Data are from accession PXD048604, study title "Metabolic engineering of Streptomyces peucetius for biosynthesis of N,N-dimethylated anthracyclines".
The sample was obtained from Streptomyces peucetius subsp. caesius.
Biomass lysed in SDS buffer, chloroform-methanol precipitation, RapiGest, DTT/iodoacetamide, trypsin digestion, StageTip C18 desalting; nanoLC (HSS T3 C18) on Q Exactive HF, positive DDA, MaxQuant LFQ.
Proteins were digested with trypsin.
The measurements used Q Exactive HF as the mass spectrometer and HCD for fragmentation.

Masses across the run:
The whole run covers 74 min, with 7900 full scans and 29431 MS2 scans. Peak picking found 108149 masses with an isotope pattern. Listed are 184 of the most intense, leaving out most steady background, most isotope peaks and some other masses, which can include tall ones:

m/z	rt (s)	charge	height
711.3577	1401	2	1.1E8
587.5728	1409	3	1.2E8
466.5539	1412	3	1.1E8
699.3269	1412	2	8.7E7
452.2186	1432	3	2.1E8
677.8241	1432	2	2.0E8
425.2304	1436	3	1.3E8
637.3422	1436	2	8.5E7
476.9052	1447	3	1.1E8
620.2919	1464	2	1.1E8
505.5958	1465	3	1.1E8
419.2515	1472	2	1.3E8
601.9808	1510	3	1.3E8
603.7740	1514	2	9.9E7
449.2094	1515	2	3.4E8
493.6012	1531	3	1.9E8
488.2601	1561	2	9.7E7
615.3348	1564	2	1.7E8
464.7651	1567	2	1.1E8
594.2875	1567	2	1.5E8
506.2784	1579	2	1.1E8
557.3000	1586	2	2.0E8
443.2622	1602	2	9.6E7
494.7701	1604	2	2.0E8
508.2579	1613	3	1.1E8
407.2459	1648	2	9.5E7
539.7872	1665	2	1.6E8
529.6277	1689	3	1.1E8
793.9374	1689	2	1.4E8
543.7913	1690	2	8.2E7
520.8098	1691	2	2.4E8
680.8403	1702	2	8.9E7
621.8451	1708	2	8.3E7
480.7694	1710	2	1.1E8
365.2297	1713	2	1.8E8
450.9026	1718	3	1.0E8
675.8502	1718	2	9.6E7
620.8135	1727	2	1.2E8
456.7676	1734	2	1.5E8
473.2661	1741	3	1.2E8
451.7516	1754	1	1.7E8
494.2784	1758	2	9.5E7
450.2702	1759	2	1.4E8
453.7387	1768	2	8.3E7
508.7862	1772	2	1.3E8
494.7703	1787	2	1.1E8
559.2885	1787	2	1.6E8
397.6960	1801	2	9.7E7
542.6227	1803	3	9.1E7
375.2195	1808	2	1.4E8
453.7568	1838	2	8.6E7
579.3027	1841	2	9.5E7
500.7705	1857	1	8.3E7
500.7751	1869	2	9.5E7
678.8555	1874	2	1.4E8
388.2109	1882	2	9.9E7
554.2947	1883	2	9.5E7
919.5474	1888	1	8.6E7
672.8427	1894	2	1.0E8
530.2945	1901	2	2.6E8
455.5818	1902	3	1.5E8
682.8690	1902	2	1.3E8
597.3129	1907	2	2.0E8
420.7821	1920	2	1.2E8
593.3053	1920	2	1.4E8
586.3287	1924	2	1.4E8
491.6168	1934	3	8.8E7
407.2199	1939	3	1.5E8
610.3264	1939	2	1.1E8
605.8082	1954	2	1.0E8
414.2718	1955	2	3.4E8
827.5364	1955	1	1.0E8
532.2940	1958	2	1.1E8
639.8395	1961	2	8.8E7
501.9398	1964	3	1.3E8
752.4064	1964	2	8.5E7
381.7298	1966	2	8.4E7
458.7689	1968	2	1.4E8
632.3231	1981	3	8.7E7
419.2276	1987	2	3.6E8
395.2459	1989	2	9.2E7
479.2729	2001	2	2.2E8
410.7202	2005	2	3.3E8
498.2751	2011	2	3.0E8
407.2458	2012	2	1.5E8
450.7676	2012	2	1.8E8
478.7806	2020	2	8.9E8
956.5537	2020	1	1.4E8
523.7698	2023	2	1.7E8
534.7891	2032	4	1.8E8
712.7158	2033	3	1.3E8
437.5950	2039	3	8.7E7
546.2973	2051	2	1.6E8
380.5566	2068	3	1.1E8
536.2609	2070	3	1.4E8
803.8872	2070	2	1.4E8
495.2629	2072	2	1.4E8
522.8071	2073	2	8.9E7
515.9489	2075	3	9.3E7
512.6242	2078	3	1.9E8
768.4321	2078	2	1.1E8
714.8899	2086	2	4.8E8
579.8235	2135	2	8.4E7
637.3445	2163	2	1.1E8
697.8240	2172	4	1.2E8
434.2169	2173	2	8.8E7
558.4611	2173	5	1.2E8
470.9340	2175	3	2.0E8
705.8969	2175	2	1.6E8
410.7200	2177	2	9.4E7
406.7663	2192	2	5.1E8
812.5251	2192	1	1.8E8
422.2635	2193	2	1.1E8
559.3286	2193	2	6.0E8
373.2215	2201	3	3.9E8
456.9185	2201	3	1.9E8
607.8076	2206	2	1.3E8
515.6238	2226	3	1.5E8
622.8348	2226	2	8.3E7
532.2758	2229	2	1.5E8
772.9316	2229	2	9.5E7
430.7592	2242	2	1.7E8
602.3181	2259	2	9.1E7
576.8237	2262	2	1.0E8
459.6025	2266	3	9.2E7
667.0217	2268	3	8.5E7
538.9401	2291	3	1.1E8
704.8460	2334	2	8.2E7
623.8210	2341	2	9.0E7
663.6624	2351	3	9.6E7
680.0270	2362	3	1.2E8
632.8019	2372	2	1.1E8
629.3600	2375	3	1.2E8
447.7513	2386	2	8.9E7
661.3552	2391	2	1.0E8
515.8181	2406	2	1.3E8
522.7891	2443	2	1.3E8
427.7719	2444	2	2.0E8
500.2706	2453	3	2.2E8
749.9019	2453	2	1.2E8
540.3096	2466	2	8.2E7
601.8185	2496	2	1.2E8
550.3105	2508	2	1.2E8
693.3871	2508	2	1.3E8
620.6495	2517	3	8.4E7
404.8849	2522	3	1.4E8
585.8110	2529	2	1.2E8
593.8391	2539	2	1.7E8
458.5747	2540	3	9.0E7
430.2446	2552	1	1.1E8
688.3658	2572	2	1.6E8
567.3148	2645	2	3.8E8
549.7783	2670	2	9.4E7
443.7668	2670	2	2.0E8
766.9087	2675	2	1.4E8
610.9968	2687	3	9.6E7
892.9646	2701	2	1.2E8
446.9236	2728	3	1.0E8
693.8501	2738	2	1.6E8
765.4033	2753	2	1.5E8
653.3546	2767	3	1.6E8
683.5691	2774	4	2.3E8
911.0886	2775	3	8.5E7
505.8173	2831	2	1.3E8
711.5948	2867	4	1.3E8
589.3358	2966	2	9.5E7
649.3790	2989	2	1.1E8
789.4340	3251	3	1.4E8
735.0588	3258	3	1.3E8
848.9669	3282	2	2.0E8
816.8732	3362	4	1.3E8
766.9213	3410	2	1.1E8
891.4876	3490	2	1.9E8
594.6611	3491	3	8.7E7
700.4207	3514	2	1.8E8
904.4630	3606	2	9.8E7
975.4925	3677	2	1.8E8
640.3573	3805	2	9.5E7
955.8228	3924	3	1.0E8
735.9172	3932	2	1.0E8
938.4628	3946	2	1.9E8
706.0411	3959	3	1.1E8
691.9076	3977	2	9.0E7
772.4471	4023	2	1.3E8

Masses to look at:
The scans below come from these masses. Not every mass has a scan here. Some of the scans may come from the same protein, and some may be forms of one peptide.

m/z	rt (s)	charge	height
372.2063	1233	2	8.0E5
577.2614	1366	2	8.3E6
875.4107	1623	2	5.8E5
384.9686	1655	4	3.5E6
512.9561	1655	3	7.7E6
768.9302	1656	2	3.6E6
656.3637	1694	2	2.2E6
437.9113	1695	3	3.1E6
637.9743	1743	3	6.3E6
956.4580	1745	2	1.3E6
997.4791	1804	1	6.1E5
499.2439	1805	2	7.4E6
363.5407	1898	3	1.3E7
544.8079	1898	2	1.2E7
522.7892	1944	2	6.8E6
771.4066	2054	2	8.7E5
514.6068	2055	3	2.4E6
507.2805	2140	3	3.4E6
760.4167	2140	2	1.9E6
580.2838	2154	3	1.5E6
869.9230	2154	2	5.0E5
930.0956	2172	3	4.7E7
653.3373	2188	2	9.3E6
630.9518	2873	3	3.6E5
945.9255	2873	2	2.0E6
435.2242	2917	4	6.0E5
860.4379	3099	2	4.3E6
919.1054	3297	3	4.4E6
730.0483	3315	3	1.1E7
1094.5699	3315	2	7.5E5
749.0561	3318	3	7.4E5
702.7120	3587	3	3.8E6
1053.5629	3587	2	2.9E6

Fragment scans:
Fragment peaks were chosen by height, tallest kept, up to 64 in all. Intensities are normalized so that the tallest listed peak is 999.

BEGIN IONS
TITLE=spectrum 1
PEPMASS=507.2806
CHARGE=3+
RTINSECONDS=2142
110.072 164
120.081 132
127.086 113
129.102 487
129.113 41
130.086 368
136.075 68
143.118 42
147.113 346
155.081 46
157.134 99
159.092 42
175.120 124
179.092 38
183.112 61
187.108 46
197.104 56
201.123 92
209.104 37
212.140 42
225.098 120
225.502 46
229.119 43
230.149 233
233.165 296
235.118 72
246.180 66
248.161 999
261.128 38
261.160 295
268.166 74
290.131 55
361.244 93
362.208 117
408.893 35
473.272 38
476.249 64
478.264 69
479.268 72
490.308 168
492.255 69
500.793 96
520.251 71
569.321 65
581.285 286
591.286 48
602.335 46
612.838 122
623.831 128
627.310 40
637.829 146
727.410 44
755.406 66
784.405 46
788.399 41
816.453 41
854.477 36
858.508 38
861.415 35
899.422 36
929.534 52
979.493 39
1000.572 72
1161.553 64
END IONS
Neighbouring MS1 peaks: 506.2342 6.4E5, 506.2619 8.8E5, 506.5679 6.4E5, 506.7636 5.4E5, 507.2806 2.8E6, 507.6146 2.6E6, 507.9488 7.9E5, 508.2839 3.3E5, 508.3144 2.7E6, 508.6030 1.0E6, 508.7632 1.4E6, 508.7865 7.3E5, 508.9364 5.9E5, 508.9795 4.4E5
Sequence: (-17.03)-QAISHAIDREGIVK - 99%
Peak identities:
129.102,y1-18
130.086,y1-17
147.113,y1
581.285,b11(2+)
110.072,H immonium
637.829,b12(2+)
612.838,y11(2+)
500.793,y9(2+)
268.166,a3
1000.572,y9
520.251,b5
492.255,a5
246.180,y2
569.321,y10(2+)
1161.553,b11
929.534,y8
591.286,b6
155.081,a2
816.453,y7
129.113,R immonium
408.893,y11(3+)

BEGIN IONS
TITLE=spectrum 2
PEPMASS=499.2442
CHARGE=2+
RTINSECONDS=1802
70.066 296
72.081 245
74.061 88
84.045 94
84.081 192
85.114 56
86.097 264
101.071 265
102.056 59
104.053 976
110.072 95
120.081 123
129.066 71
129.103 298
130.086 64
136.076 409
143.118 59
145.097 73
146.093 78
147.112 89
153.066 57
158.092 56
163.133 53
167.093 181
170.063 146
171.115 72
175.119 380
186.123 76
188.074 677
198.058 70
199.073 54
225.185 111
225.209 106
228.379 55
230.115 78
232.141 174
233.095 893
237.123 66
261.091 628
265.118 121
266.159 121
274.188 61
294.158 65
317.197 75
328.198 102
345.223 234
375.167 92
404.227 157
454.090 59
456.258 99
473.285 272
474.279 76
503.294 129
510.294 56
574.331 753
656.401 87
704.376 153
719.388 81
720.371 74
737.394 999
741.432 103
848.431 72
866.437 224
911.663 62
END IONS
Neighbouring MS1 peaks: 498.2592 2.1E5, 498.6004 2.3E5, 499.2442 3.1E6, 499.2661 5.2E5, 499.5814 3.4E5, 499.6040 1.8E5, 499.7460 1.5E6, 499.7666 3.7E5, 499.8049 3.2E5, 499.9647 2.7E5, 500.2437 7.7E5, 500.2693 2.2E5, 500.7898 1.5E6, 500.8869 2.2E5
Sequence: MEYTQLGR - 99%
Peak identities:
737.394,y6
104.053,M immonium
233.095,a2
574.331,y5
261.091,b2
136.076,Y immonium
175.119,y1
473.285,y4
101.071,Q immonium
86.097,L/I immonium
345.223,y3
866.437,y7
232.141,y2
265.118,internal YT
328.198,y3-17
456.258,y4-17
84.045,E-18 immonium
74.061,T immonium
719.388,y6-18
230.115,internal TQ
720.371,y6-17
848.431,y7-18
171.115,internal LG
237.123,internal YT-28
102.056,E immonium
143.118,internal LG-28
158.092,y1-17

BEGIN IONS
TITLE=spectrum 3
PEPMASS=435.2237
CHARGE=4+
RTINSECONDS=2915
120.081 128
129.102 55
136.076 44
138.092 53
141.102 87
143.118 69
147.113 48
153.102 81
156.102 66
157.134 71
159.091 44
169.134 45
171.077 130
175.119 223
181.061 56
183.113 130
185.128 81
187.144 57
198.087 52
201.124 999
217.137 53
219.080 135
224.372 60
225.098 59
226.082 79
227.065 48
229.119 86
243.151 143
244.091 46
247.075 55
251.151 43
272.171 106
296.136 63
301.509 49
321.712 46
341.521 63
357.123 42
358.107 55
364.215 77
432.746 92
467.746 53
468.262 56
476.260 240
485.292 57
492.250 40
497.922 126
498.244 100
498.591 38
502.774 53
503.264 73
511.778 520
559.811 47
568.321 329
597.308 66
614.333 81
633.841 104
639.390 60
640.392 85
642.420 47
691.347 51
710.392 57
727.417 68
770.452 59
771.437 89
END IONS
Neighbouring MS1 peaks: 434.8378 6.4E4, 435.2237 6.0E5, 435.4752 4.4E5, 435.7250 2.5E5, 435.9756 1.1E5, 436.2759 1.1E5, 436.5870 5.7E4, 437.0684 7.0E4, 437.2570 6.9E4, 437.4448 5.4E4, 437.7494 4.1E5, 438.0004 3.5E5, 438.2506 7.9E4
Sequence: DLQDMLASHLEGRPR - 99%
Peak identities:
201.124,a2
511.778,y9(2+)
568.321,y10(2+)
476.260,y8(2+)
175.119,y1
243.151,y4(2+)
219.080,internal DM-28
272.171,y2
633.841,y11(2+)
432.746,y7(2+)
229.119,b2
614.333,y5
185.128,internal LA
364.215,y6(2+)
503.264,y9-17(2+)
157.134,internal LA-28
727.417,y6
597.308,y5-17
341.521,y9(3+)
296.136,internal ASH
225.098,internal SH
485.292,y4
710.392,y6-17
468.262,y4-17
247.075,internal DM
467.746,y8-17(2+)
502.774,y9-18(2+)
691.347,y12(2+)
559.811,y10-17(2+)
244.091,internal QD
251.151,internal HL

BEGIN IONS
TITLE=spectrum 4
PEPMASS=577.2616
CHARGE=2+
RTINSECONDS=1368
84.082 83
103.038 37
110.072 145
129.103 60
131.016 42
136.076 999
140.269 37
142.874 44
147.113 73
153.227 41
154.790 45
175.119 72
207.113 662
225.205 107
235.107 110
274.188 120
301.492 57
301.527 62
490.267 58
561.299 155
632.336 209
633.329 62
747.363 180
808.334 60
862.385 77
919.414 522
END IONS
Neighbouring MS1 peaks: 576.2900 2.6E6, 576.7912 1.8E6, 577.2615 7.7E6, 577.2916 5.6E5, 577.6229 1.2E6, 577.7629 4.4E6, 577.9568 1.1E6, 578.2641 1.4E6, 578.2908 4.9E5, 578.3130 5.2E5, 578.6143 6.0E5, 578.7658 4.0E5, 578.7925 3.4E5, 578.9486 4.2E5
Sequence: AYGDDAASEVR - 99%
Peak identities:
136.076,Y immonium
207.113,a2
919.414,y9
632.336,y6
747.363,y7
561.299,y5
274.188,y2
235.107,b2
862.385,y8
175.119,y1
490.267,y4

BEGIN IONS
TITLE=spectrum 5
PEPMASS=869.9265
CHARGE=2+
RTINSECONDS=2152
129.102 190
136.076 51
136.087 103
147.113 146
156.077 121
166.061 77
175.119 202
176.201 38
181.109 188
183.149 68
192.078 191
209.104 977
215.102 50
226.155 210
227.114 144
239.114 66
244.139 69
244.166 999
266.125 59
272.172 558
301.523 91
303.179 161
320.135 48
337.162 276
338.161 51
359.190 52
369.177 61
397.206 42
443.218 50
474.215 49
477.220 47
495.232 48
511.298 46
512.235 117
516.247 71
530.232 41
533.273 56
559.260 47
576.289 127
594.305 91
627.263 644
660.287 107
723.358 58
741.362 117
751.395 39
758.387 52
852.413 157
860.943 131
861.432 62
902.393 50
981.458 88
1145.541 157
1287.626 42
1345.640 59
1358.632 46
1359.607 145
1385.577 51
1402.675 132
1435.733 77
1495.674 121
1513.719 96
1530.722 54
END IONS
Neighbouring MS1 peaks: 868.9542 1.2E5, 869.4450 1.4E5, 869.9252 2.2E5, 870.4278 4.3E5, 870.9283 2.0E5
Sequence: AHQGTVFQPLGEDDPK - 99%
From: Serine/threonine protein kinase (OGH68_30570, A0ABY6IED4)
Peak identities:
244.166,y2
209.104,b2
627.263,internal PLGEDD
337.162,b3
226.155,y2-18
129.102,y1-18
181.109,a2
1145.541,y10
852.413,b8-17
147.113,y1
1402.675,y13
576.289,b6-18
1495.674,b14
512.235,internal PLGED
741.362,b7
660.287,y6
1513.719,y14-17
594.305,b6
981.458,y9-17
1345.640,y12
266.125,internal HQ
723.358,b7-18
1530.722,y14
359.190,y3
474.215,y4
495.232,b5
320.135,b3-17
477.220,b5-18
397.206,internal PLGE

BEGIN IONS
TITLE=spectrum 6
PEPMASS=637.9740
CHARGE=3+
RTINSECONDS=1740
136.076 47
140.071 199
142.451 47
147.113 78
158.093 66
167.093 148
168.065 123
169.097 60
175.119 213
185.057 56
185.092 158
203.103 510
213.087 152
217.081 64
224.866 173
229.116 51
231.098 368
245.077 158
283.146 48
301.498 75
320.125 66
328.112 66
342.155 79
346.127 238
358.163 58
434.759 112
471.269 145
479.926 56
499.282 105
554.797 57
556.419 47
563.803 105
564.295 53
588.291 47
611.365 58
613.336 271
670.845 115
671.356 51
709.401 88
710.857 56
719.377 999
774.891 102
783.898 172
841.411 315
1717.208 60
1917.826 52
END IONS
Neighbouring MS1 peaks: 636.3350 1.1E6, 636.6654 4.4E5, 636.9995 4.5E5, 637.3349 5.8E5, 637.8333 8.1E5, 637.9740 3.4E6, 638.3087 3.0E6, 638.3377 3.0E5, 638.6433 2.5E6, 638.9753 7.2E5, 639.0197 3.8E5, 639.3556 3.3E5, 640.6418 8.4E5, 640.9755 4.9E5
Sequence: TEDEPDVEEAAVRPAQR - 99%
Peak identities:
719.377,y13(2+)
203.103,a2
231.098,b2
841.411,y15(2+)
613.336,y11(2+)
346.127,b3
175.119,y1
783.898,y14(2+)
245.077,internal ED
213.087,b2-18
471.269,y4
670.845,y12(2+)
434.759,y8(2+)
499.282,y9(2+)
563.803,y10(2+)
774.891,y14-18(2+)
158.093,y1-17
328.112,b3-18
217.081,internal ED-28
169.097,internal PA
358.163,internal VEE
554.797,y10-18(2+)
710.857,y13-17(2+)

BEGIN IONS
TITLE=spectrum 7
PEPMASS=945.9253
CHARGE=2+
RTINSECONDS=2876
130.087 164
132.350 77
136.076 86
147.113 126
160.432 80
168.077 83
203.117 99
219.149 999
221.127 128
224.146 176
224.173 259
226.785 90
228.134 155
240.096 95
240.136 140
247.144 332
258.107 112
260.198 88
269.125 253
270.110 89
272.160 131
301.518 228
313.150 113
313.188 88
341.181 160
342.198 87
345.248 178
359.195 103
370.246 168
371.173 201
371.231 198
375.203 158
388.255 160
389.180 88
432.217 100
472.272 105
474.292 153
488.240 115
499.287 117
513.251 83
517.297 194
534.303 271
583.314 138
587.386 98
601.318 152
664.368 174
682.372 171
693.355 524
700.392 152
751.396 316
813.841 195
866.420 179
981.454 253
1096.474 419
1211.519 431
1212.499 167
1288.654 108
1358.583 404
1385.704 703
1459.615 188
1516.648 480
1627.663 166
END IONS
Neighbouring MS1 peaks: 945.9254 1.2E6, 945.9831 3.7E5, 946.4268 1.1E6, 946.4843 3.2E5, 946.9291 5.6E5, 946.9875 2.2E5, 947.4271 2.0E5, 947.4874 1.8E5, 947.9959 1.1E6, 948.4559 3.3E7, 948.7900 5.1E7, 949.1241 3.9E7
Sequence: FVQGTFDDDDSFEQLK - 99%
Peak identities:
219.149,a2
1516.648,y13
1211.519,y10
1096.474,y9
1358.583,y11
247.144,b2
751.396,y6
981.454,y8
371.231,y3-17
813.841,y14-18(2+)
517.297,y4
1459.615,y12
866.420,y7
664.368,y5
370.246,y3-18
1627.663,y14-17
130.087,y1-17
388.255,y3
375.203,b3
228.134,internal VQ
147.113,y1
499.287,y4-18
258.107,internal EQ
432.217,b4
240.096,internal EQ-18
260.198,y2

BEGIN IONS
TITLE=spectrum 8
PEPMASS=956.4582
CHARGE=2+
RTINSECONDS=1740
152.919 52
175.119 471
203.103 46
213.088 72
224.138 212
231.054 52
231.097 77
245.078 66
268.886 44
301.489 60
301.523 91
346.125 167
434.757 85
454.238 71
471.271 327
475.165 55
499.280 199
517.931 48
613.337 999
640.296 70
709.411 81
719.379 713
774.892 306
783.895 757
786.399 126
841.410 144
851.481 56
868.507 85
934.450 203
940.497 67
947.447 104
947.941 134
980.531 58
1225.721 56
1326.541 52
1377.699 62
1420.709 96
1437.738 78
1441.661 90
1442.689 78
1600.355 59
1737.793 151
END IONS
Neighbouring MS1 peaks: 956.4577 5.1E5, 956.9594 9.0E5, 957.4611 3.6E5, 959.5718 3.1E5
The same neutral mass as scan 6, in a different charge state and at about the same time. The peaks in common include that scan's y1, y4, y8(2+), y9(2+), y11(2+), y13(2+), y14(2+) and y15(2+).
Sequence: TEDEPDVEEAAVRPAQR - 99%
Peak identities:
613.337,y11(2+)
783.895,y14(2+)
719.379,y13(2+)
175.119,y1
471.271,y4
774.892,y14-18(2+)
499.280,y9(2+)
346.125,b3
1737.793,b16
841.410,y15(2+)
947.941,prec-17(2+)
947.447,prec-18(2+)
1420.709,y13-17
1441.661,b13
434.757,y8(2+)
868.507,y8
709.411,y6-17
1437.738,y13
231.097,b2
213.088,b2-18
454.238,y4-17
245.078,internal ED
980.531,y9-17
851.481,y8-17
475.165,b4
203.103,a2

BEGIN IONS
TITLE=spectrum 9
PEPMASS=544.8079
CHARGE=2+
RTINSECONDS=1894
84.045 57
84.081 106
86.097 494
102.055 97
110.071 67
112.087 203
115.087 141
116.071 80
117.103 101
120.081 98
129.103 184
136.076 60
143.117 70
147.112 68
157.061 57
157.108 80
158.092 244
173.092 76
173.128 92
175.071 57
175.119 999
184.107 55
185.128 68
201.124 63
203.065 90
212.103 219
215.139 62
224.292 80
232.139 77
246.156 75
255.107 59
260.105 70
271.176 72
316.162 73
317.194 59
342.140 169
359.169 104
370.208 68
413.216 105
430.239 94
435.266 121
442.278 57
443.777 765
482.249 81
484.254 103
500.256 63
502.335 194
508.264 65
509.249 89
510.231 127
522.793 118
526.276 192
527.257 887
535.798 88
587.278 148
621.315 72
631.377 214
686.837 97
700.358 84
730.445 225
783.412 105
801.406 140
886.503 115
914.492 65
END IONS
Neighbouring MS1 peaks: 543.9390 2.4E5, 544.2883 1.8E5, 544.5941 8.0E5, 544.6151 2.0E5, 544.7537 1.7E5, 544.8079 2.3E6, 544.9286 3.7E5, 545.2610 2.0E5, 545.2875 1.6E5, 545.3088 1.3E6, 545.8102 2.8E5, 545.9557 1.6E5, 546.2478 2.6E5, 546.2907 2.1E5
Sequence: SDRVEITLR - 99%
From: Ribosome hibernation promoting factor (raiA, A0ABY6I600)
Peak identities:
175.119,y1
443.777,y7(2+)
86.097,L/I immonium
158.092,y1-17
730.445,y6
631.377,y5
112.087,R-17 immonium
502.335,y4
342.140,b3-17
587.278,b5
801.406,b7
435.266,y7-17(2+)
886.503,a8
359.169,b3
102.055,E immonium
203.065,b2
535.798,prec-18(2+)
700.358,b6
157.108,y1-18
271.176,y2-17
914.492,b8
215.139,internal IT
175.071,a2
84.045,E-18 immonium

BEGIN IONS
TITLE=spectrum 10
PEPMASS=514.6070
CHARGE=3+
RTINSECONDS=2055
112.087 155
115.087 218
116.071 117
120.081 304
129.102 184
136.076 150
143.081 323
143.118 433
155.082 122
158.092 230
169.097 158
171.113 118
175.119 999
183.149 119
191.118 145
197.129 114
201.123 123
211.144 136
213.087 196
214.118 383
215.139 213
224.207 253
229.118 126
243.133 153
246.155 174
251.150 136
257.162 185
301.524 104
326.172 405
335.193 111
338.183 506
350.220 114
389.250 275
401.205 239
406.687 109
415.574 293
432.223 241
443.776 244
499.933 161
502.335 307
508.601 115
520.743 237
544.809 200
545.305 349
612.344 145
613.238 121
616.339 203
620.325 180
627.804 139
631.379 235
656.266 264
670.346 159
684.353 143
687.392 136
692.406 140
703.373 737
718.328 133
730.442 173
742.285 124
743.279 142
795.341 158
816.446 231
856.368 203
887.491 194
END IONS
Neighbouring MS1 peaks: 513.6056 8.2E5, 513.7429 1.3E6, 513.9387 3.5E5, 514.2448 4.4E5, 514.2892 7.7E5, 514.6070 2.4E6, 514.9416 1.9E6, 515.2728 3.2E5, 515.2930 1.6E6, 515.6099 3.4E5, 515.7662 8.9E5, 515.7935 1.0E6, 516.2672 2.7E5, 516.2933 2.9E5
Relative to scan 9, this peptide measures about 453.20 Da heavier. Recurring here: that scan's y1, y4, y5, y6 and y7(2+). Shifted by that mass: scan 9's b2 to 656.266 (b6 here).
Sequence: (-17.03)-QADRSDRVEITLR - 99%
From: Ribosome hibernation promoting factor (raiA, A0ABY6I600)
Peak identities:
175.119,y1
502.335,y4
415.574,y10(3+)
389.250,y3
656.266,b6
443.776,y7(2+)
520.743,b9(2+)
631.379,y5
158.092,y1-17
544.809,y9(2+)
730.442,y6
795.341,b7-17
112.087,R-17 immonium
684.353,b12(2+)
627.804,b11(2+)
155.082,a2
508.601,prec-18(3+)
406.687,b7(2+)

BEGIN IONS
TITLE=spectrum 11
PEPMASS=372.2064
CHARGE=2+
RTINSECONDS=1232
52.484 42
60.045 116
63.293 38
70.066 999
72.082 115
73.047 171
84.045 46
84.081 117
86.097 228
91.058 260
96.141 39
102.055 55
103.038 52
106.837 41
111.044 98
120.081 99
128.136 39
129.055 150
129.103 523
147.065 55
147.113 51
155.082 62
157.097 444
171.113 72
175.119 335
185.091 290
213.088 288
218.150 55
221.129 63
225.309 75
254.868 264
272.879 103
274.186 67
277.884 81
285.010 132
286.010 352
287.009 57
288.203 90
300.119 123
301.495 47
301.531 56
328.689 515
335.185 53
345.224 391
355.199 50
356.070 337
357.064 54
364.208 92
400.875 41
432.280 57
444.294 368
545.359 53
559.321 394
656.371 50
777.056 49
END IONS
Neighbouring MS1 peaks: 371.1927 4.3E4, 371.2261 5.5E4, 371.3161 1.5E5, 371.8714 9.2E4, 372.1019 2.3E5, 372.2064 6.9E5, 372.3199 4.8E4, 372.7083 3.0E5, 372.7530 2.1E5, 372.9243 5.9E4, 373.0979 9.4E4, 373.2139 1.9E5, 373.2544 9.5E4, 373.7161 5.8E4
Sequence: SPAVDVR - 65%; alternatively other - 35%
From: tRNA-2-methylthio-N(6)-dimethylallyladenosine synthase (miaB, A0ABY6IGP4), if the peptide is right
Peak identities:
70.066,P immonium
328.689,y6(2+)
157.097,a2
559.321,y5
175.119,y1
185.091,b2
60.045,a1
72.082,V immonium
274.186,y2
355.199,b4
656.371,y6

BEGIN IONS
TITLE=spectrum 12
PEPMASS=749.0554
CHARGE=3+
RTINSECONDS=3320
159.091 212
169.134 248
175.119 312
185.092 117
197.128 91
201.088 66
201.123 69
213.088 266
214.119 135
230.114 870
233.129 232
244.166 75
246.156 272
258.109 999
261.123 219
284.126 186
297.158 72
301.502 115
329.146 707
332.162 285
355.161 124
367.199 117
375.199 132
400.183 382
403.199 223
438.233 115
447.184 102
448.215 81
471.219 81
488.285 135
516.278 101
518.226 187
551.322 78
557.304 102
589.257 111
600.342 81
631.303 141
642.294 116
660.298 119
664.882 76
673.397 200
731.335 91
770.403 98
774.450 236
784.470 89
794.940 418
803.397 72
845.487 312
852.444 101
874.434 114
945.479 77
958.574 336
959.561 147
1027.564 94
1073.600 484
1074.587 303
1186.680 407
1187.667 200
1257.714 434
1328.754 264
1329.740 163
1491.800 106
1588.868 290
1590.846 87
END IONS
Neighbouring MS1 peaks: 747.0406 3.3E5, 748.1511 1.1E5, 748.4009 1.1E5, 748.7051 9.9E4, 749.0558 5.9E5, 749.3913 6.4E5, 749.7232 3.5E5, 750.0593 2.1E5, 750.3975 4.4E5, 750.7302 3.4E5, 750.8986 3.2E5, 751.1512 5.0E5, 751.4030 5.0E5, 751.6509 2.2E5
Sequence: (+57.02)-AEAAAADPYAALDLATGKLEAR - 75%; alternatively other - 25%
From: Ribosome hibernation promoting factor (raiA, A0ABY6I600), if the peptide is right
Peak identities:
258.109,b2
230.114,a2
329.146,b3
1073.600,y10
1257.714,y12
794.940,y15(2+)
1186.680,y11
400.183,b4
958.574,y9
175.119,y1
845.487,y8
1588.868,y15
332.162,internal PYA
246.156,y2
213.088,internal DP
1328.754,y13
774.450,y7
233.129,internal PY-28
403.199,internal PYAA
261.123,internal PY
673.397,y6
284.126,internal ADP
488.285,y4
214.119,internal AAA
375.199,y3
355.161,internal AADP
185.092,internal DP-28
1491.800,y14
516.278,internal PYAAL
852.444,y16(2+)
471.219,b5
664.882,y13(2+)
201.088,internal EA

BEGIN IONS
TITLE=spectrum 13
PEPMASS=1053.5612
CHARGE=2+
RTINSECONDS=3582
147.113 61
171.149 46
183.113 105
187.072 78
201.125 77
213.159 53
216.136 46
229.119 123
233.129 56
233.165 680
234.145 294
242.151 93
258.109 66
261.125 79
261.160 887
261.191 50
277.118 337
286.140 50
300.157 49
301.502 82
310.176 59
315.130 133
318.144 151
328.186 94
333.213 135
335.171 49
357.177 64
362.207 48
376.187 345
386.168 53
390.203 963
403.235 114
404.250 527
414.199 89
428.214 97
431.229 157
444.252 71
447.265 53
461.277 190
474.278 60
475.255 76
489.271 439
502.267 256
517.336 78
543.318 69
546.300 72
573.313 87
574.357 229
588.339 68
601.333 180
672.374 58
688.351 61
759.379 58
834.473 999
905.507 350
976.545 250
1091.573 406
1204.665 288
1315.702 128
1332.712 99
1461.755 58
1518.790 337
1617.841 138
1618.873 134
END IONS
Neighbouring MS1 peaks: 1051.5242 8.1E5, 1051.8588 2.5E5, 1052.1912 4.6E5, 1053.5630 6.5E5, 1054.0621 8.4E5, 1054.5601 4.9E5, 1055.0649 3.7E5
Sequence: LFEVVGEQIDAAPYGIAVSK - 99%
Peak identities:
834.473,y8
390.203,b3
261.160,b2
233.165,a2
404.250,y4
489.271,b4
1091.573,y11
905.507,y9
376.187,internal FEV
1518.790,y15
277.118,internal FE
234.145,y2
1204.665,y12
502.267,internal PYGIA
976.545,y10
574.357,y6
461.277,a4
601.333,internal PYGIAV
431.229,internal PYGI
318.144,internal PYG
1617.841,y16
333.213,y3
315.130,internal GEQ
1315.702,y13-17
229.119,internal EV
1332.712,y13
428.214,internal GEQI
328.186,internal EVV
242.151,internal QI
414.199,internal VGEQ
261.125,internal PY
517.336,y5
187.072,internal GE
201.125,internal EV-28
475.255,internal FEVV
588.339,b5
258.109,internal EQ
357.177,internal QID
147.113,y1
310.176,internal EVV-18
1461.755,y14
233.129,internal PY-28
286.140,internal VGE
300.157,internal IDA
362.207,a3
216.136,y2-18

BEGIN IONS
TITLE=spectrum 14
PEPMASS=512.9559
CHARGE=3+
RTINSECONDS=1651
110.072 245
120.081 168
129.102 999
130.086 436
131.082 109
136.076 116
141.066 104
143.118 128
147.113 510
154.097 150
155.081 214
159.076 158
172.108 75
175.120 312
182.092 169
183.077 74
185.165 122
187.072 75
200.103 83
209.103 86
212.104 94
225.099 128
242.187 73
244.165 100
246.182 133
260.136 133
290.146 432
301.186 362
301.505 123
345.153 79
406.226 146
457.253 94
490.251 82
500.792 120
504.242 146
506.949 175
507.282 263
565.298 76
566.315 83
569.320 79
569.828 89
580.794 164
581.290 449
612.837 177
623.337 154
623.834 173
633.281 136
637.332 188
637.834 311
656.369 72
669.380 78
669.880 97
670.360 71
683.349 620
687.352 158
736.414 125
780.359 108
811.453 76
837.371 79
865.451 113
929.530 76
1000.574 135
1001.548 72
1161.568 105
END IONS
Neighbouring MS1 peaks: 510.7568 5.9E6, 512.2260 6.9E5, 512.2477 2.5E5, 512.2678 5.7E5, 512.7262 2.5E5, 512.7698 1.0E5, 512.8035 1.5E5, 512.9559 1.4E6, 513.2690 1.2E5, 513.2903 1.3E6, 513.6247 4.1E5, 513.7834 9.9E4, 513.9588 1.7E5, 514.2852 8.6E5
Against scan 1, the neutral mass is about 17.03 Da heavier. Recurring here: that scan's y1, y2, y8, y9, y9(2+), y10(2+) and y11(2+).
Sequence: QAISHAIDREGIVK - 99%
Peak identities:
129.102,y1-18
147.113,y1
581.290,b11-17(2+)
130.086,y1-17
637.834,b12-17(2+)
507.282,prec-17(3+)
110.072,H immonium
637.332,b12-18(2+)
612.837,y11(2+)
506.949,prec-18(3+)
182.092,b2-18
580.794,b11-18(2+)
687.352,b13-17(2+)
1000.574,y9
246.182,y2
260.136,b5-18(2+)
500.792,y9(2+)
1161.568,b11-17
669.880,y12(2+) iso1
200.103,b2
569.320,y10(2+)
669.380,y12(2+)
929.530,y8
172.108,a2
183.077,b2-17

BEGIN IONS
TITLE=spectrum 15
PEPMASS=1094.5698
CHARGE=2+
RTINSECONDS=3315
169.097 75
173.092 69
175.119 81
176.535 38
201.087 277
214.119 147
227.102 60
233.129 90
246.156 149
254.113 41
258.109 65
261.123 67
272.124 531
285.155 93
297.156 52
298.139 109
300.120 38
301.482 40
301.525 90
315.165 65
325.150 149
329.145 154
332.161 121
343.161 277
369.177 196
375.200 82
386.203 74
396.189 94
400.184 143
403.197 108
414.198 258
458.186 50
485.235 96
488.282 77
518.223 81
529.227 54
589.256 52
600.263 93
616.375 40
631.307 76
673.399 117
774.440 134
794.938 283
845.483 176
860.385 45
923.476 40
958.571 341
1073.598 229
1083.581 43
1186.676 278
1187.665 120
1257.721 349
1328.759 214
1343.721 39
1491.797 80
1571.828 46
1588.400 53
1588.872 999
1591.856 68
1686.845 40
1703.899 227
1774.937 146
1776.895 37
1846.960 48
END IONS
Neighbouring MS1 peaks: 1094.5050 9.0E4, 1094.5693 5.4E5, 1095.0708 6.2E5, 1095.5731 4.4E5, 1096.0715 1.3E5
Sequence: AEAAAADPYAALDLATGKLEAR - 99%
From: Ribosome hibernation promoting factor (raiA, A0ABY6I600)
Peak identities:
1588.872,y15
272.124,b3
1257.721,y12
958.571,y9
794.938,y15(2+)
1186.676,y11
201.087,b2
343.161,b4
414.198,b5
1073.598,y10
1703.899,y16
1328.759,y13
845.483,y8
329.145,internal AAAD
246.156,y2
325.150,b4-18
214.119,internal AAA
1774.937,y17
774.440,y7
332.161,internal PYA
673.399,y6
403.197,internal PYAA
485.235,b6
396.189,b5-18
285.155,internal AAAA
600.263,b7
233.129,internal PY-28
375.200,y3
175.119,y1
488.282,y4
631.307,internal PYAALD
386.203,a5
173.092,a2
261.123,internal PY
315.165,a4
258.109,internal AAD
1571.828,y15-17
860.385,b9
254.113,b3-18
616.375,y5

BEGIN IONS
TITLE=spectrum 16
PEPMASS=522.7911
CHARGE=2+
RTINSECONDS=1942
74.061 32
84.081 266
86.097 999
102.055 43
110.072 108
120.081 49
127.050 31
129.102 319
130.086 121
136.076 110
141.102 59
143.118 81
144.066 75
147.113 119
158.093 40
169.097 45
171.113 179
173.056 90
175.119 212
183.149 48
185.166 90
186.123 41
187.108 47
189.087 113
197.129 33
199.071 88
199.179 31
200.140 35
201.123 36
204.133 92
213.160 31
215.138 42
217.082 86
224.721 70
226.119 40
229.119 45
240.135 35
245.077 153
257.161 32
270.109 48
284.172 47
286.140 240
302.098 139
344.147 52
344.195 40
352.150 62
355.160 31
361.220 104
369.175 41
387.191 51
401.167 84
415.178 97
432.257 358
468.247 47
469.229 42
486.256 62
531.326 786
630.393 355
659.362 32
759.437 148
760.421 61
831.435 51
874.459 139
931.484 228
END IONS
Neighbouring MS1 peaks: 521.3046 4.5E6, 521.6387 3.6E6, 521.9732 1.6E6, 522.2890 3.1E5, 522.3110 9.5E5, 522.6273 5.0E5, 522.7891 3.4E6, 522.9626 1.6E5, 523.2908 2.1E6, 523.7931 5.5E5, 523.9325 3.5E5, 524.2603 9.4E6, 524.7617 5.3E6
Sequence: LGDEVVASVR - 99%
From: GNAT family N-acetyltransferase (OGH68_06490, A0ABY6I310)
Peak identities:
86.097,L/I immonium
531.326,y5
432.257,y4
630.393,y6
286.140,b3
931.484,y9
175.119,y1
171.113,b2
245.077,internal DE
759.437,y7
302.098,internal GDE
874.459,y8
361.220,y3
415.178,b4
173.056,internal GD
217.082,internal DE-28
401.167,internal GDEV
143.118,a2
344.147,internal DEV
187.108,internal SV
229.119,internal EV
169.097,internal SV-18
102.055,E immonium
344.195,y3-17
158.093,y1-17
201.123,internal EV-28
257.161,y2-17

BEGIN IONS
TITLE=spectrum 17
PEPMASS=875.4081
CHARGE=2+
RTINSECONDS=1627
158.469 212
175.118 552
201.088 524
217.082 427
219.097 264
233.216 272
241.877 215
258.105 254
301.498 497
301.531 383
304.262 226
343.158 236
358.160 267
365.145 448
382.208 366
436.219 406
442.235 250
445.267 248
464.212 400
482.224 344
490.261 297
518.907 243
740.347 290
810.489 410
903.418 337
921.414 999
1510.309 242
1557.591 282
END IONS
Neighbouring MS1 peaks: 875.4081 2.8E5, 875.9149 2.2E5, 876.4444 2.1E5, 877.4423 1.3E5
Sequence: no peptide assigned

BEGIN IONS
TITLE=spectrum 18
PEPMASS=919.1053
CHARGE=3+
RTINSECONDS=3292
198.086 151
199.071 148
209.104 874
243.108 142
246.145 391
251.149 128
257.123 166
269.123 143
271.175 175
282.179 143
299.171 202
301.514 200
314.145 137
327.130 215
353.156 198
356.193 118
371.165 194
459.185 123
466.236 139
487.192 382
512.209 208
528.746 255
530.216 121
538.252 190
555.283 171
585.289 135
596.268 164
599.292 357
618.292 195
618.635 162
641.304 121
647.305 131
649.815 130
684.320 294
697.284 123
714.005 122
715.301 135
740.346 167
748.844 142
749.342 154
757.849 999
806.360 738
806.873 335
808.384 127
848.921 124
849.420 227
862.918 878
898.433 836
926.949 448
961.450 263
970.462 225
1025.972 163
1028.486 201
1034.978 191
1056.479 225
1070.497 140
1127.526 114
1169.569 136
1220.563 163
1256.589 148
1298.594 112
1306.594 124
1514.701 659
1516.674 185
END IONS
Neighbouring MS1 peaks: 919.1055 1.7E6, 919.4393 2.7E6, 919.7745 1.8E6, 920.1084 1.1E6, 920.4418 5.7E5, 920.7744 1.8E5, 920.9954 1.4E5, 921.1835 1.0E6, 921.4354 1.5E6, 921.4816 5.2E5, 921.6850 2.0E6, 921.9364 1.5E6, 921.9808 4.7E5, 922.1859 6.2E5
Sequence: HAYDYGVIHLETDPLAGSEAGGAGGALGG - 99%
From: Ribosome hibernation promoting factor (raiA, A0ABY6I600)
Peak identities:
757.849,b13(2+)
862.918,b15(2+)
209.104,b2
898.433,b16(2+)
806.360,b7
1514.701,b13
926.949,b17(2+)
246.145,y3
487.192,b4
961.450,b18-18(2+)
528.746,b9(2+)
970.462,b18(2+)
1056.479,b9
299.171,y4-18
1034.978,b19(2+)
257.123,internal AGGA
1025.972,b19-18(2+)
749.342,b13-18(2+) iso1
282.179,internal PLA
243.108,internal GGAG
748.844,b13-18(2+)
1070.497,b20(2+)
1169.569,b10
585.289,b10(2+)
649.815,b11(2+)
251.149,internal IH
1127.526,b22(2+)
1298.594,b11

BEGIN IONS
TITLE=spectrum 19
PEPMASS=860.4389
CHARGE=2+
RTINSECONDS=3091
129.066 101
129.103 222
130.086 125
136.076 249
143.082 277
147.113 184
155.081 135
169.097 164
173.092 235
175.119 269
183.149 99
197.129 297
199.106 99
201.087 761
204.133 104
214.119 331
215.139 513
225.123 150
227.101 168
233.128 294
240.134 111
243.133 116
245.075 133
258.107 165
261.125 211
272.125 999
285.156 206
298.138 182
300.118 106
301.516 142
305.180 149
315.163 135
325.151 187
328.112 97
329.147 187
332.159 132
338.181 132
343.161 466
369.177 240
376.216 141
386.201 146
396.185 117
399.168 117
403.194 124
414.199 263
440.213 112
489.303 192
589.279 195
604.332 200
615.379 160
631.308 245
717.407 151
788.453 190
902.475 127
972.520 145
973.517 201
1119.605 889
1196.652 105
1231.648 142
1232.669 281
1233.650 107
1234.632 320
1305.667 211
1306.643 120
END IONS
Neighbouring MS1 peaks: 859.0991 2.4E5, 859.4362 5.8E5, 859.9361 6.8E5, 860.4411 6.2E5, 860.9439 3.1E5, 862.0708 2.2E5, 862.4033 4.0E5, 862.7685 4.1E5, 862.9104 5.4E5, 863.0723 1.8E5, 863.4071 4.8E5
Sequence: AEAAAADPYAALDLATGK isolated at M+1 - 99%
From: Ribosome hibernation promoting factor (raiA, A0ABY6I600)
Peak identities:
272.125,b3
1119.605,y11
201.087,b2
343.161,b4
214.119,internal AAA
1234.632,y12
233.128,internal PY-28
143.082,internal AA
414.199,b5
136.076,Y immonium
631.308,internal PYAALD
173.092,a2
129.103,y1-18
261.125,internal PY
1305.667,y13
285.156,internal AAAA
604.332,y6
489.303,y5
788.453,y8
329.147,internal AAAD
325.151,b4-18
147.113,y1
258.107,internal AAD
305.180,y3
386.201,a5
376.216,y4
332.159,internal PYA
130.086,y1-17
396.185,b5-18
204.133,y2

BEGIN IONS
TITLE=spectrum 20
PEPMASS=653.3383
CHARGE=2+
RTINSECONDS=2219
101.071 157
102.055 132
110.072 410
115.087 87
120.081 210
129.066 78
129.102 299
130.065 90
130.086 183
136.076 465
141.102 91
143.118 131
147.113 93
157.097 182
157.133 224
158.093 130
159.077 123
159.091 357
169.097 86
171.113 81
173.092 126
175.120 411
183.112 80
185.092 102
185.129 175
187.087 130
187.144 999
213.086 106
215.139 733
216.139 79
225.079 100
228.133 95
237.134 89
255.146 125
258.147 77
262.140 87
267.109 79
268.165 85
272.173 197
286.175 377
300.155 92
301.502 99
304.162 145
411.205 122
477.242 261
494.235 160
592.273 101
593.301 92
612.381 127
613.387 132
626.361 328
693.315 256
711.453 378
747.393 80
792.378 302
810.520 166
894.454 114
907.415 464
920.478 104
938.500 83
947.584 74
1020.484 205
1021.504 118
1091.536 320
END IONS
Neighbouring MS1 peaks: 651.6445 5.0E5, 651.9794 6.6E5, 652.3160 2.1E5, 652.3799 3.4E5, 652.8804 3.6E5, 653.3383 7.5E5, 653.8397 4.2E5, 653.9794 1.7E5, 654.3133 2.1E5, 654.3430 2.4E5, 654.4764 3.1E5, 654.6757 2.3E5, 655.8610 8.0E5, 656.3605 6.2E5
Sequence: TLALDVTDSGSAR - 99%
Peak identities:
187.144,a2
215.139,b2
907.415,y9
175.120,y1
286.175,b3
1091.536,y11
792.378,y8
477.242,y5
693.315,y7
1020.484,y10
158.093,y1-17
592.273,y6
300.155,internal ALD
268.165,b3-18
Probably co-isolated: VGAEHVVGVALPR (2+), giving b2 157.097, b3 228.133, y2 272.173, b5 494.235, b6 593.301, y6 612.381, y7 711.453, y8 810.520, y9 947.584

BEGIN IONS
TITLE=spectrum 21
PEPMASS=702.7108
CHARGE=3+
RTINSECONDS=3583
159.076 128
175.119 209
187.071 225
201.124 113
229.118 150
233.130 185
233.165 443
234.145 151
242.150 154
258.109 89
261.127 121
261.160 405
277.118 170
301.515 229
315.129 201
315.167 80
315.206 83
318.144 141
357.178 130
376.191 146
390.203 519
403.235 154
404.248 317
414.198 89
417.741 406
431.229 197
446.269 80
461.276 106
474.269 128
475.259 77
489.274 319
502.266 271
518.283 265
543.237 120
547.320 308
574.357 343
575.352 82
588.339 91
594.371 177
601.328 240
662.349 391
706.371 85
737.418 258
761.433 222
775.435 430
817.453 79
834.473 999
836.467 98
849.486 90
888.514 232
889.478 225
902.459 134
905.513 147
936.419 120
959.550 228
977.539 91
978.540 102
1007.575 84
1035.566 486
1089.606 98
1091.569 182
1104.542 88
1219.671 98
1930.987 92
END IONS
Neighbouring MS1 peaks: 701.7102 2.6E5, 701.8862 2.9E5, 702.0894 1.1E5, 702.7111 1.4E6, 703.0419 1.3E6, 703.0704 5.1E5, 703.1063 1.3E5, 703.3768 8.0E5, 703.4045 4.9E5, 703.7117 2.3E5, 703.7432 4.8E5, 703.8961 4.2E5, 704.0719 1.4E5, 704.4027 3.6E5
Same neutral mass as scan 13, in a different charge state and at about the same time. The peaks in common include that scan's b4, b5, y2, y4, y6, y8, y9 and y11.
Sequence: LFEVVGEQIDAAPYGIAVSK - 99%
Peak identities:
834.473,y8
390.203,b3
233.165,a2
417.741,y8(2+)
261.160,b2
574.357,y6
489.274,b4
404.248,y4
502.266,internal PYGIA
737.418,y7
315.129,internal GEQ
431.229,internal PYGI
1091.569,y11
242.150,internal GIA
234.145,y2
905.513,y9
318.144,internal PYG
902.459,b8
357.178,internal QID
461.276,a4
588.339,b5
258.109,internal DAA
414.198,internal VGEQ
315.206,y3-18
817.453,y8-17
475.259,internal FEVV

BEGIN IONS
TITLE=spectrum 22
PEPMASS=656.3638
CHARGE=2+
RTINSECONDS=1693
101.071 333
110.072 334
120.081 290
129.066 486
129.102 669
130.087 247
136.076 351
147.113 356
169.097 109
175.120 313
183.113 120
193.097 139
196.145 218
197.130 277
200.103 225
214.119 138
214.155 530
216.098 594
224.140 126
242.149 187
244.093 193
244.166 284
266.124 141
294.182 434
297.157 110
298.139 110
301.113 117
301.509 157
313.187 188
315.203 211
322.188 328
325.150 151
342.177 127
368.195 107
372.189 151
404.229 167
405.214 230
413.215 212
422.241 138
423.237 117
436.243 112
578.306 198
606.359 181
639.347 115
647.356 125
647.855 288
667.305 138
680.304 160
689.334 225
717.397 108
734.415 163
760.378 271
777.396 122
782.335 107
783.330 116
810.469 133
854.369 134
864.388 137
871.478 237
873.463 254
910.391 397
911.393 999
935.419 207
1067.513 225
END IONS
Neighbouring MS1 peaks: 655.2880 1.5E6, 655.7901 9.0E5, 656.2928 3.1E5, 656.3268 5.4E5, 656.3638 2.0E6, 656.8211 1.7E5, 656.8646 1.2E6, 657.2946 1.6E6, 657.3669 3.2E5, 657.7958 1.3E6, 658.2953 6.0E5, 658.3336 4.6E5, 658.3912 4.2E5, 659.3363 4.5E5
Sequence: QIAQHQAIQFK - 99%
Peak identities:
129.102,y1-18
214.155,a2
294.182,y2
147.113,y1
110.072,H immonium
101.071,a1
120.081,F immonium
647.855,prec-17(2+)
760.378,b7-17
873.463,b8-17
130.087,y1-17
871.478,y7
405.214,y3-17
689.334,b6-17
578.306,b5
313.187,b3
242.149,b2
606.359,y5
404.229,y3-18
734.415,y6
422.241,y3
224.140,b2-18
647.356,prec-18(2+)
777.396,b7
423.237,b4-18
436.243,y7(2+)
717.397,y6-17

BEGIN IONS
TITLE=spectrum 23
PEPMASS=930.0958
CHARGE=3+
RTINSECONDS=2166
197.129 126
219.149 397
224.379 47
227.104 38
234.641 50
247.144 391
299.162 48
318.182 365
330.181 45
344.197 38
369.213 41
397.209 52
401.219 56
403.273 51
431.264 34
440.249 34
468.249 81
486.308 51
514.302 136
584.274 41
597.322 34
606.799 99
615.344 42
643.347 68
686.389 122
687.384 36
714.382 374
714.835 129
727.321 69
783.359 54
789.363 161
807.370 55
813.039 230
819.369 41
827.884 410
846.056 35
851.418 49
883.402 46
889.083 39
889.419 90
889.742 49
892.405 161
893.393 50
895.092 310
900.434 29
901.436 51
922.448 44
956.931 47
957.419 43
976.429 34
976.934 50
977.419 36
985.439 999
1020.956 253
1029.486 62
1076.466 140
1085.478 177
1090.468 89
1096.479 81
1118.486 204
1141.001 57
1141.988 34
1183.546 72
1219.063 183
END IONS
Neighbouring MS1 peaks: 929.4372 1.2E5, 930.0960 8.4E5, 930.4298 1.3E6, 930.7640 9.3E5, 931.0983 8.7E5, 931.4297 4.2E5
Sequence: not identified

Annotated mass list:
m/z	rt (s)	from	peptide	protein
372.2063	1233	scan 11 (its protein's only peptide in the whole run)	SPAVDVR (uncertain)	miaB, if the peptide is right (rests on one peptide)
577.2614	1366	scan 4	AYGDDAASEVR	-
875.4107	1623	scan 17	unassigned	-
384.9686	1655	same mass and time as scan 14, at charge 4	QAISHAIDREGIVK	-
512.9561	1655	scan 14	QAISHAIDREGIVK	-
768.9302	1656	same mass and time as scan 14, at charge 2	QAISHAIDREGIVK	-
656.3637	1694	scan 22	QIAQHQAIQFK	-
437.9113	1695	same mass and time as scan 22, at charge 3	QIAQHQAIQFK	-
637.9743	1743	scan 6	TEDEPDVEEAAVRPAQR	-
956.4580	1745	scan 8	TEDEPDVEEAAVRPAQR	-
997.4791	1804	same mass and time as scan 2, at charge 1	MEYTQLGR	-
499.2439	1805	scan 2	MEYTQLGR	-
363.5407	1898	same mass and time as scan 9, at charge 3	SDRVEITLR	raiA
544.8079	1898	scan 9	SDRVEITLR	raiA
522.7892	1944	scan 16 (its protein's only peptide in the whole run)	LGDEVVASVR	GNAT family N-acetyltransferase (A0ABY6I310) (rests on one peptide)
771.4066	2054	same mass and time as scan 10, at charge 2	(-17.03)-QADRSDRVEITLR	raiA
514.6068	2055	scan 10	(-17.03)-QADRSDRVEITLR	raiA
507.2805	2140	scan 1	(-17.03)-QAISHAIDREGIVK	-
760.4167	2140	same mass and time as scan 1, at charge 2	(-17.03)-QAISHAIDREGIVK	-
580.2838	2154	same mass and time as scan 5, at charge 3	AHQGTVFQPLGEDDPK	Serine/threonine protein kinase (A0ABY6IED4)
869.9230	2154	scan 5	AHQGTVFQPLGEDDPK	Serine/threonine protein kinase (A0ABY6IED4)
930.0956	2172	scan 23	unassigned	-
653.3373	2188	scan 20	TLALDVTDSGSAR	-
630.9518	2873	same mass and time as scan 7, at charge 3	FVQGTFDDDDSFEQLK	-
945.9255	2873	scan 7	FVQGTFDDDDSFEQLK	-
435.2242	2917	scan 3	DLQDMLASHLEGRPR	-
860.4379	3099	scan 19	AEAAAADPYAALDLATGK isolated at M+1	raiA
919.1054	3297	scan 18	HAYDYGVIHLETDPLAGSEAGGAGGALGG	raiA
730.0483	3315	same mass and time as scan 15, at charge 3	AEAAAADPYAALDLATGKLEAR	raiA
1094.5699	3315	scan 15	AEAAAADPYAALDLATGKLEAR	raiA
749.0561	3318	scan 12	(+57.02)-AEAAAADPYAALDLATGKLEAR (uncertain)	raiA, if the peptide is right
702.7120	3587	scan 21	LFEVVGEQIDAAPYGIAVSK	-
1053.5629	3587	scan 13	LFEVVGEQIDAAPYGIAVSK	-

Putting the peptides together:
- Scans 9, 10, 15, 18 and 19: 5 peptides of Ribosome hibernation promoting factor (raiA, A0ABY6I600). These scans cover residues 51-63, 71-92 and 202-230 of its 230 residues. Scan 12 may belong here too.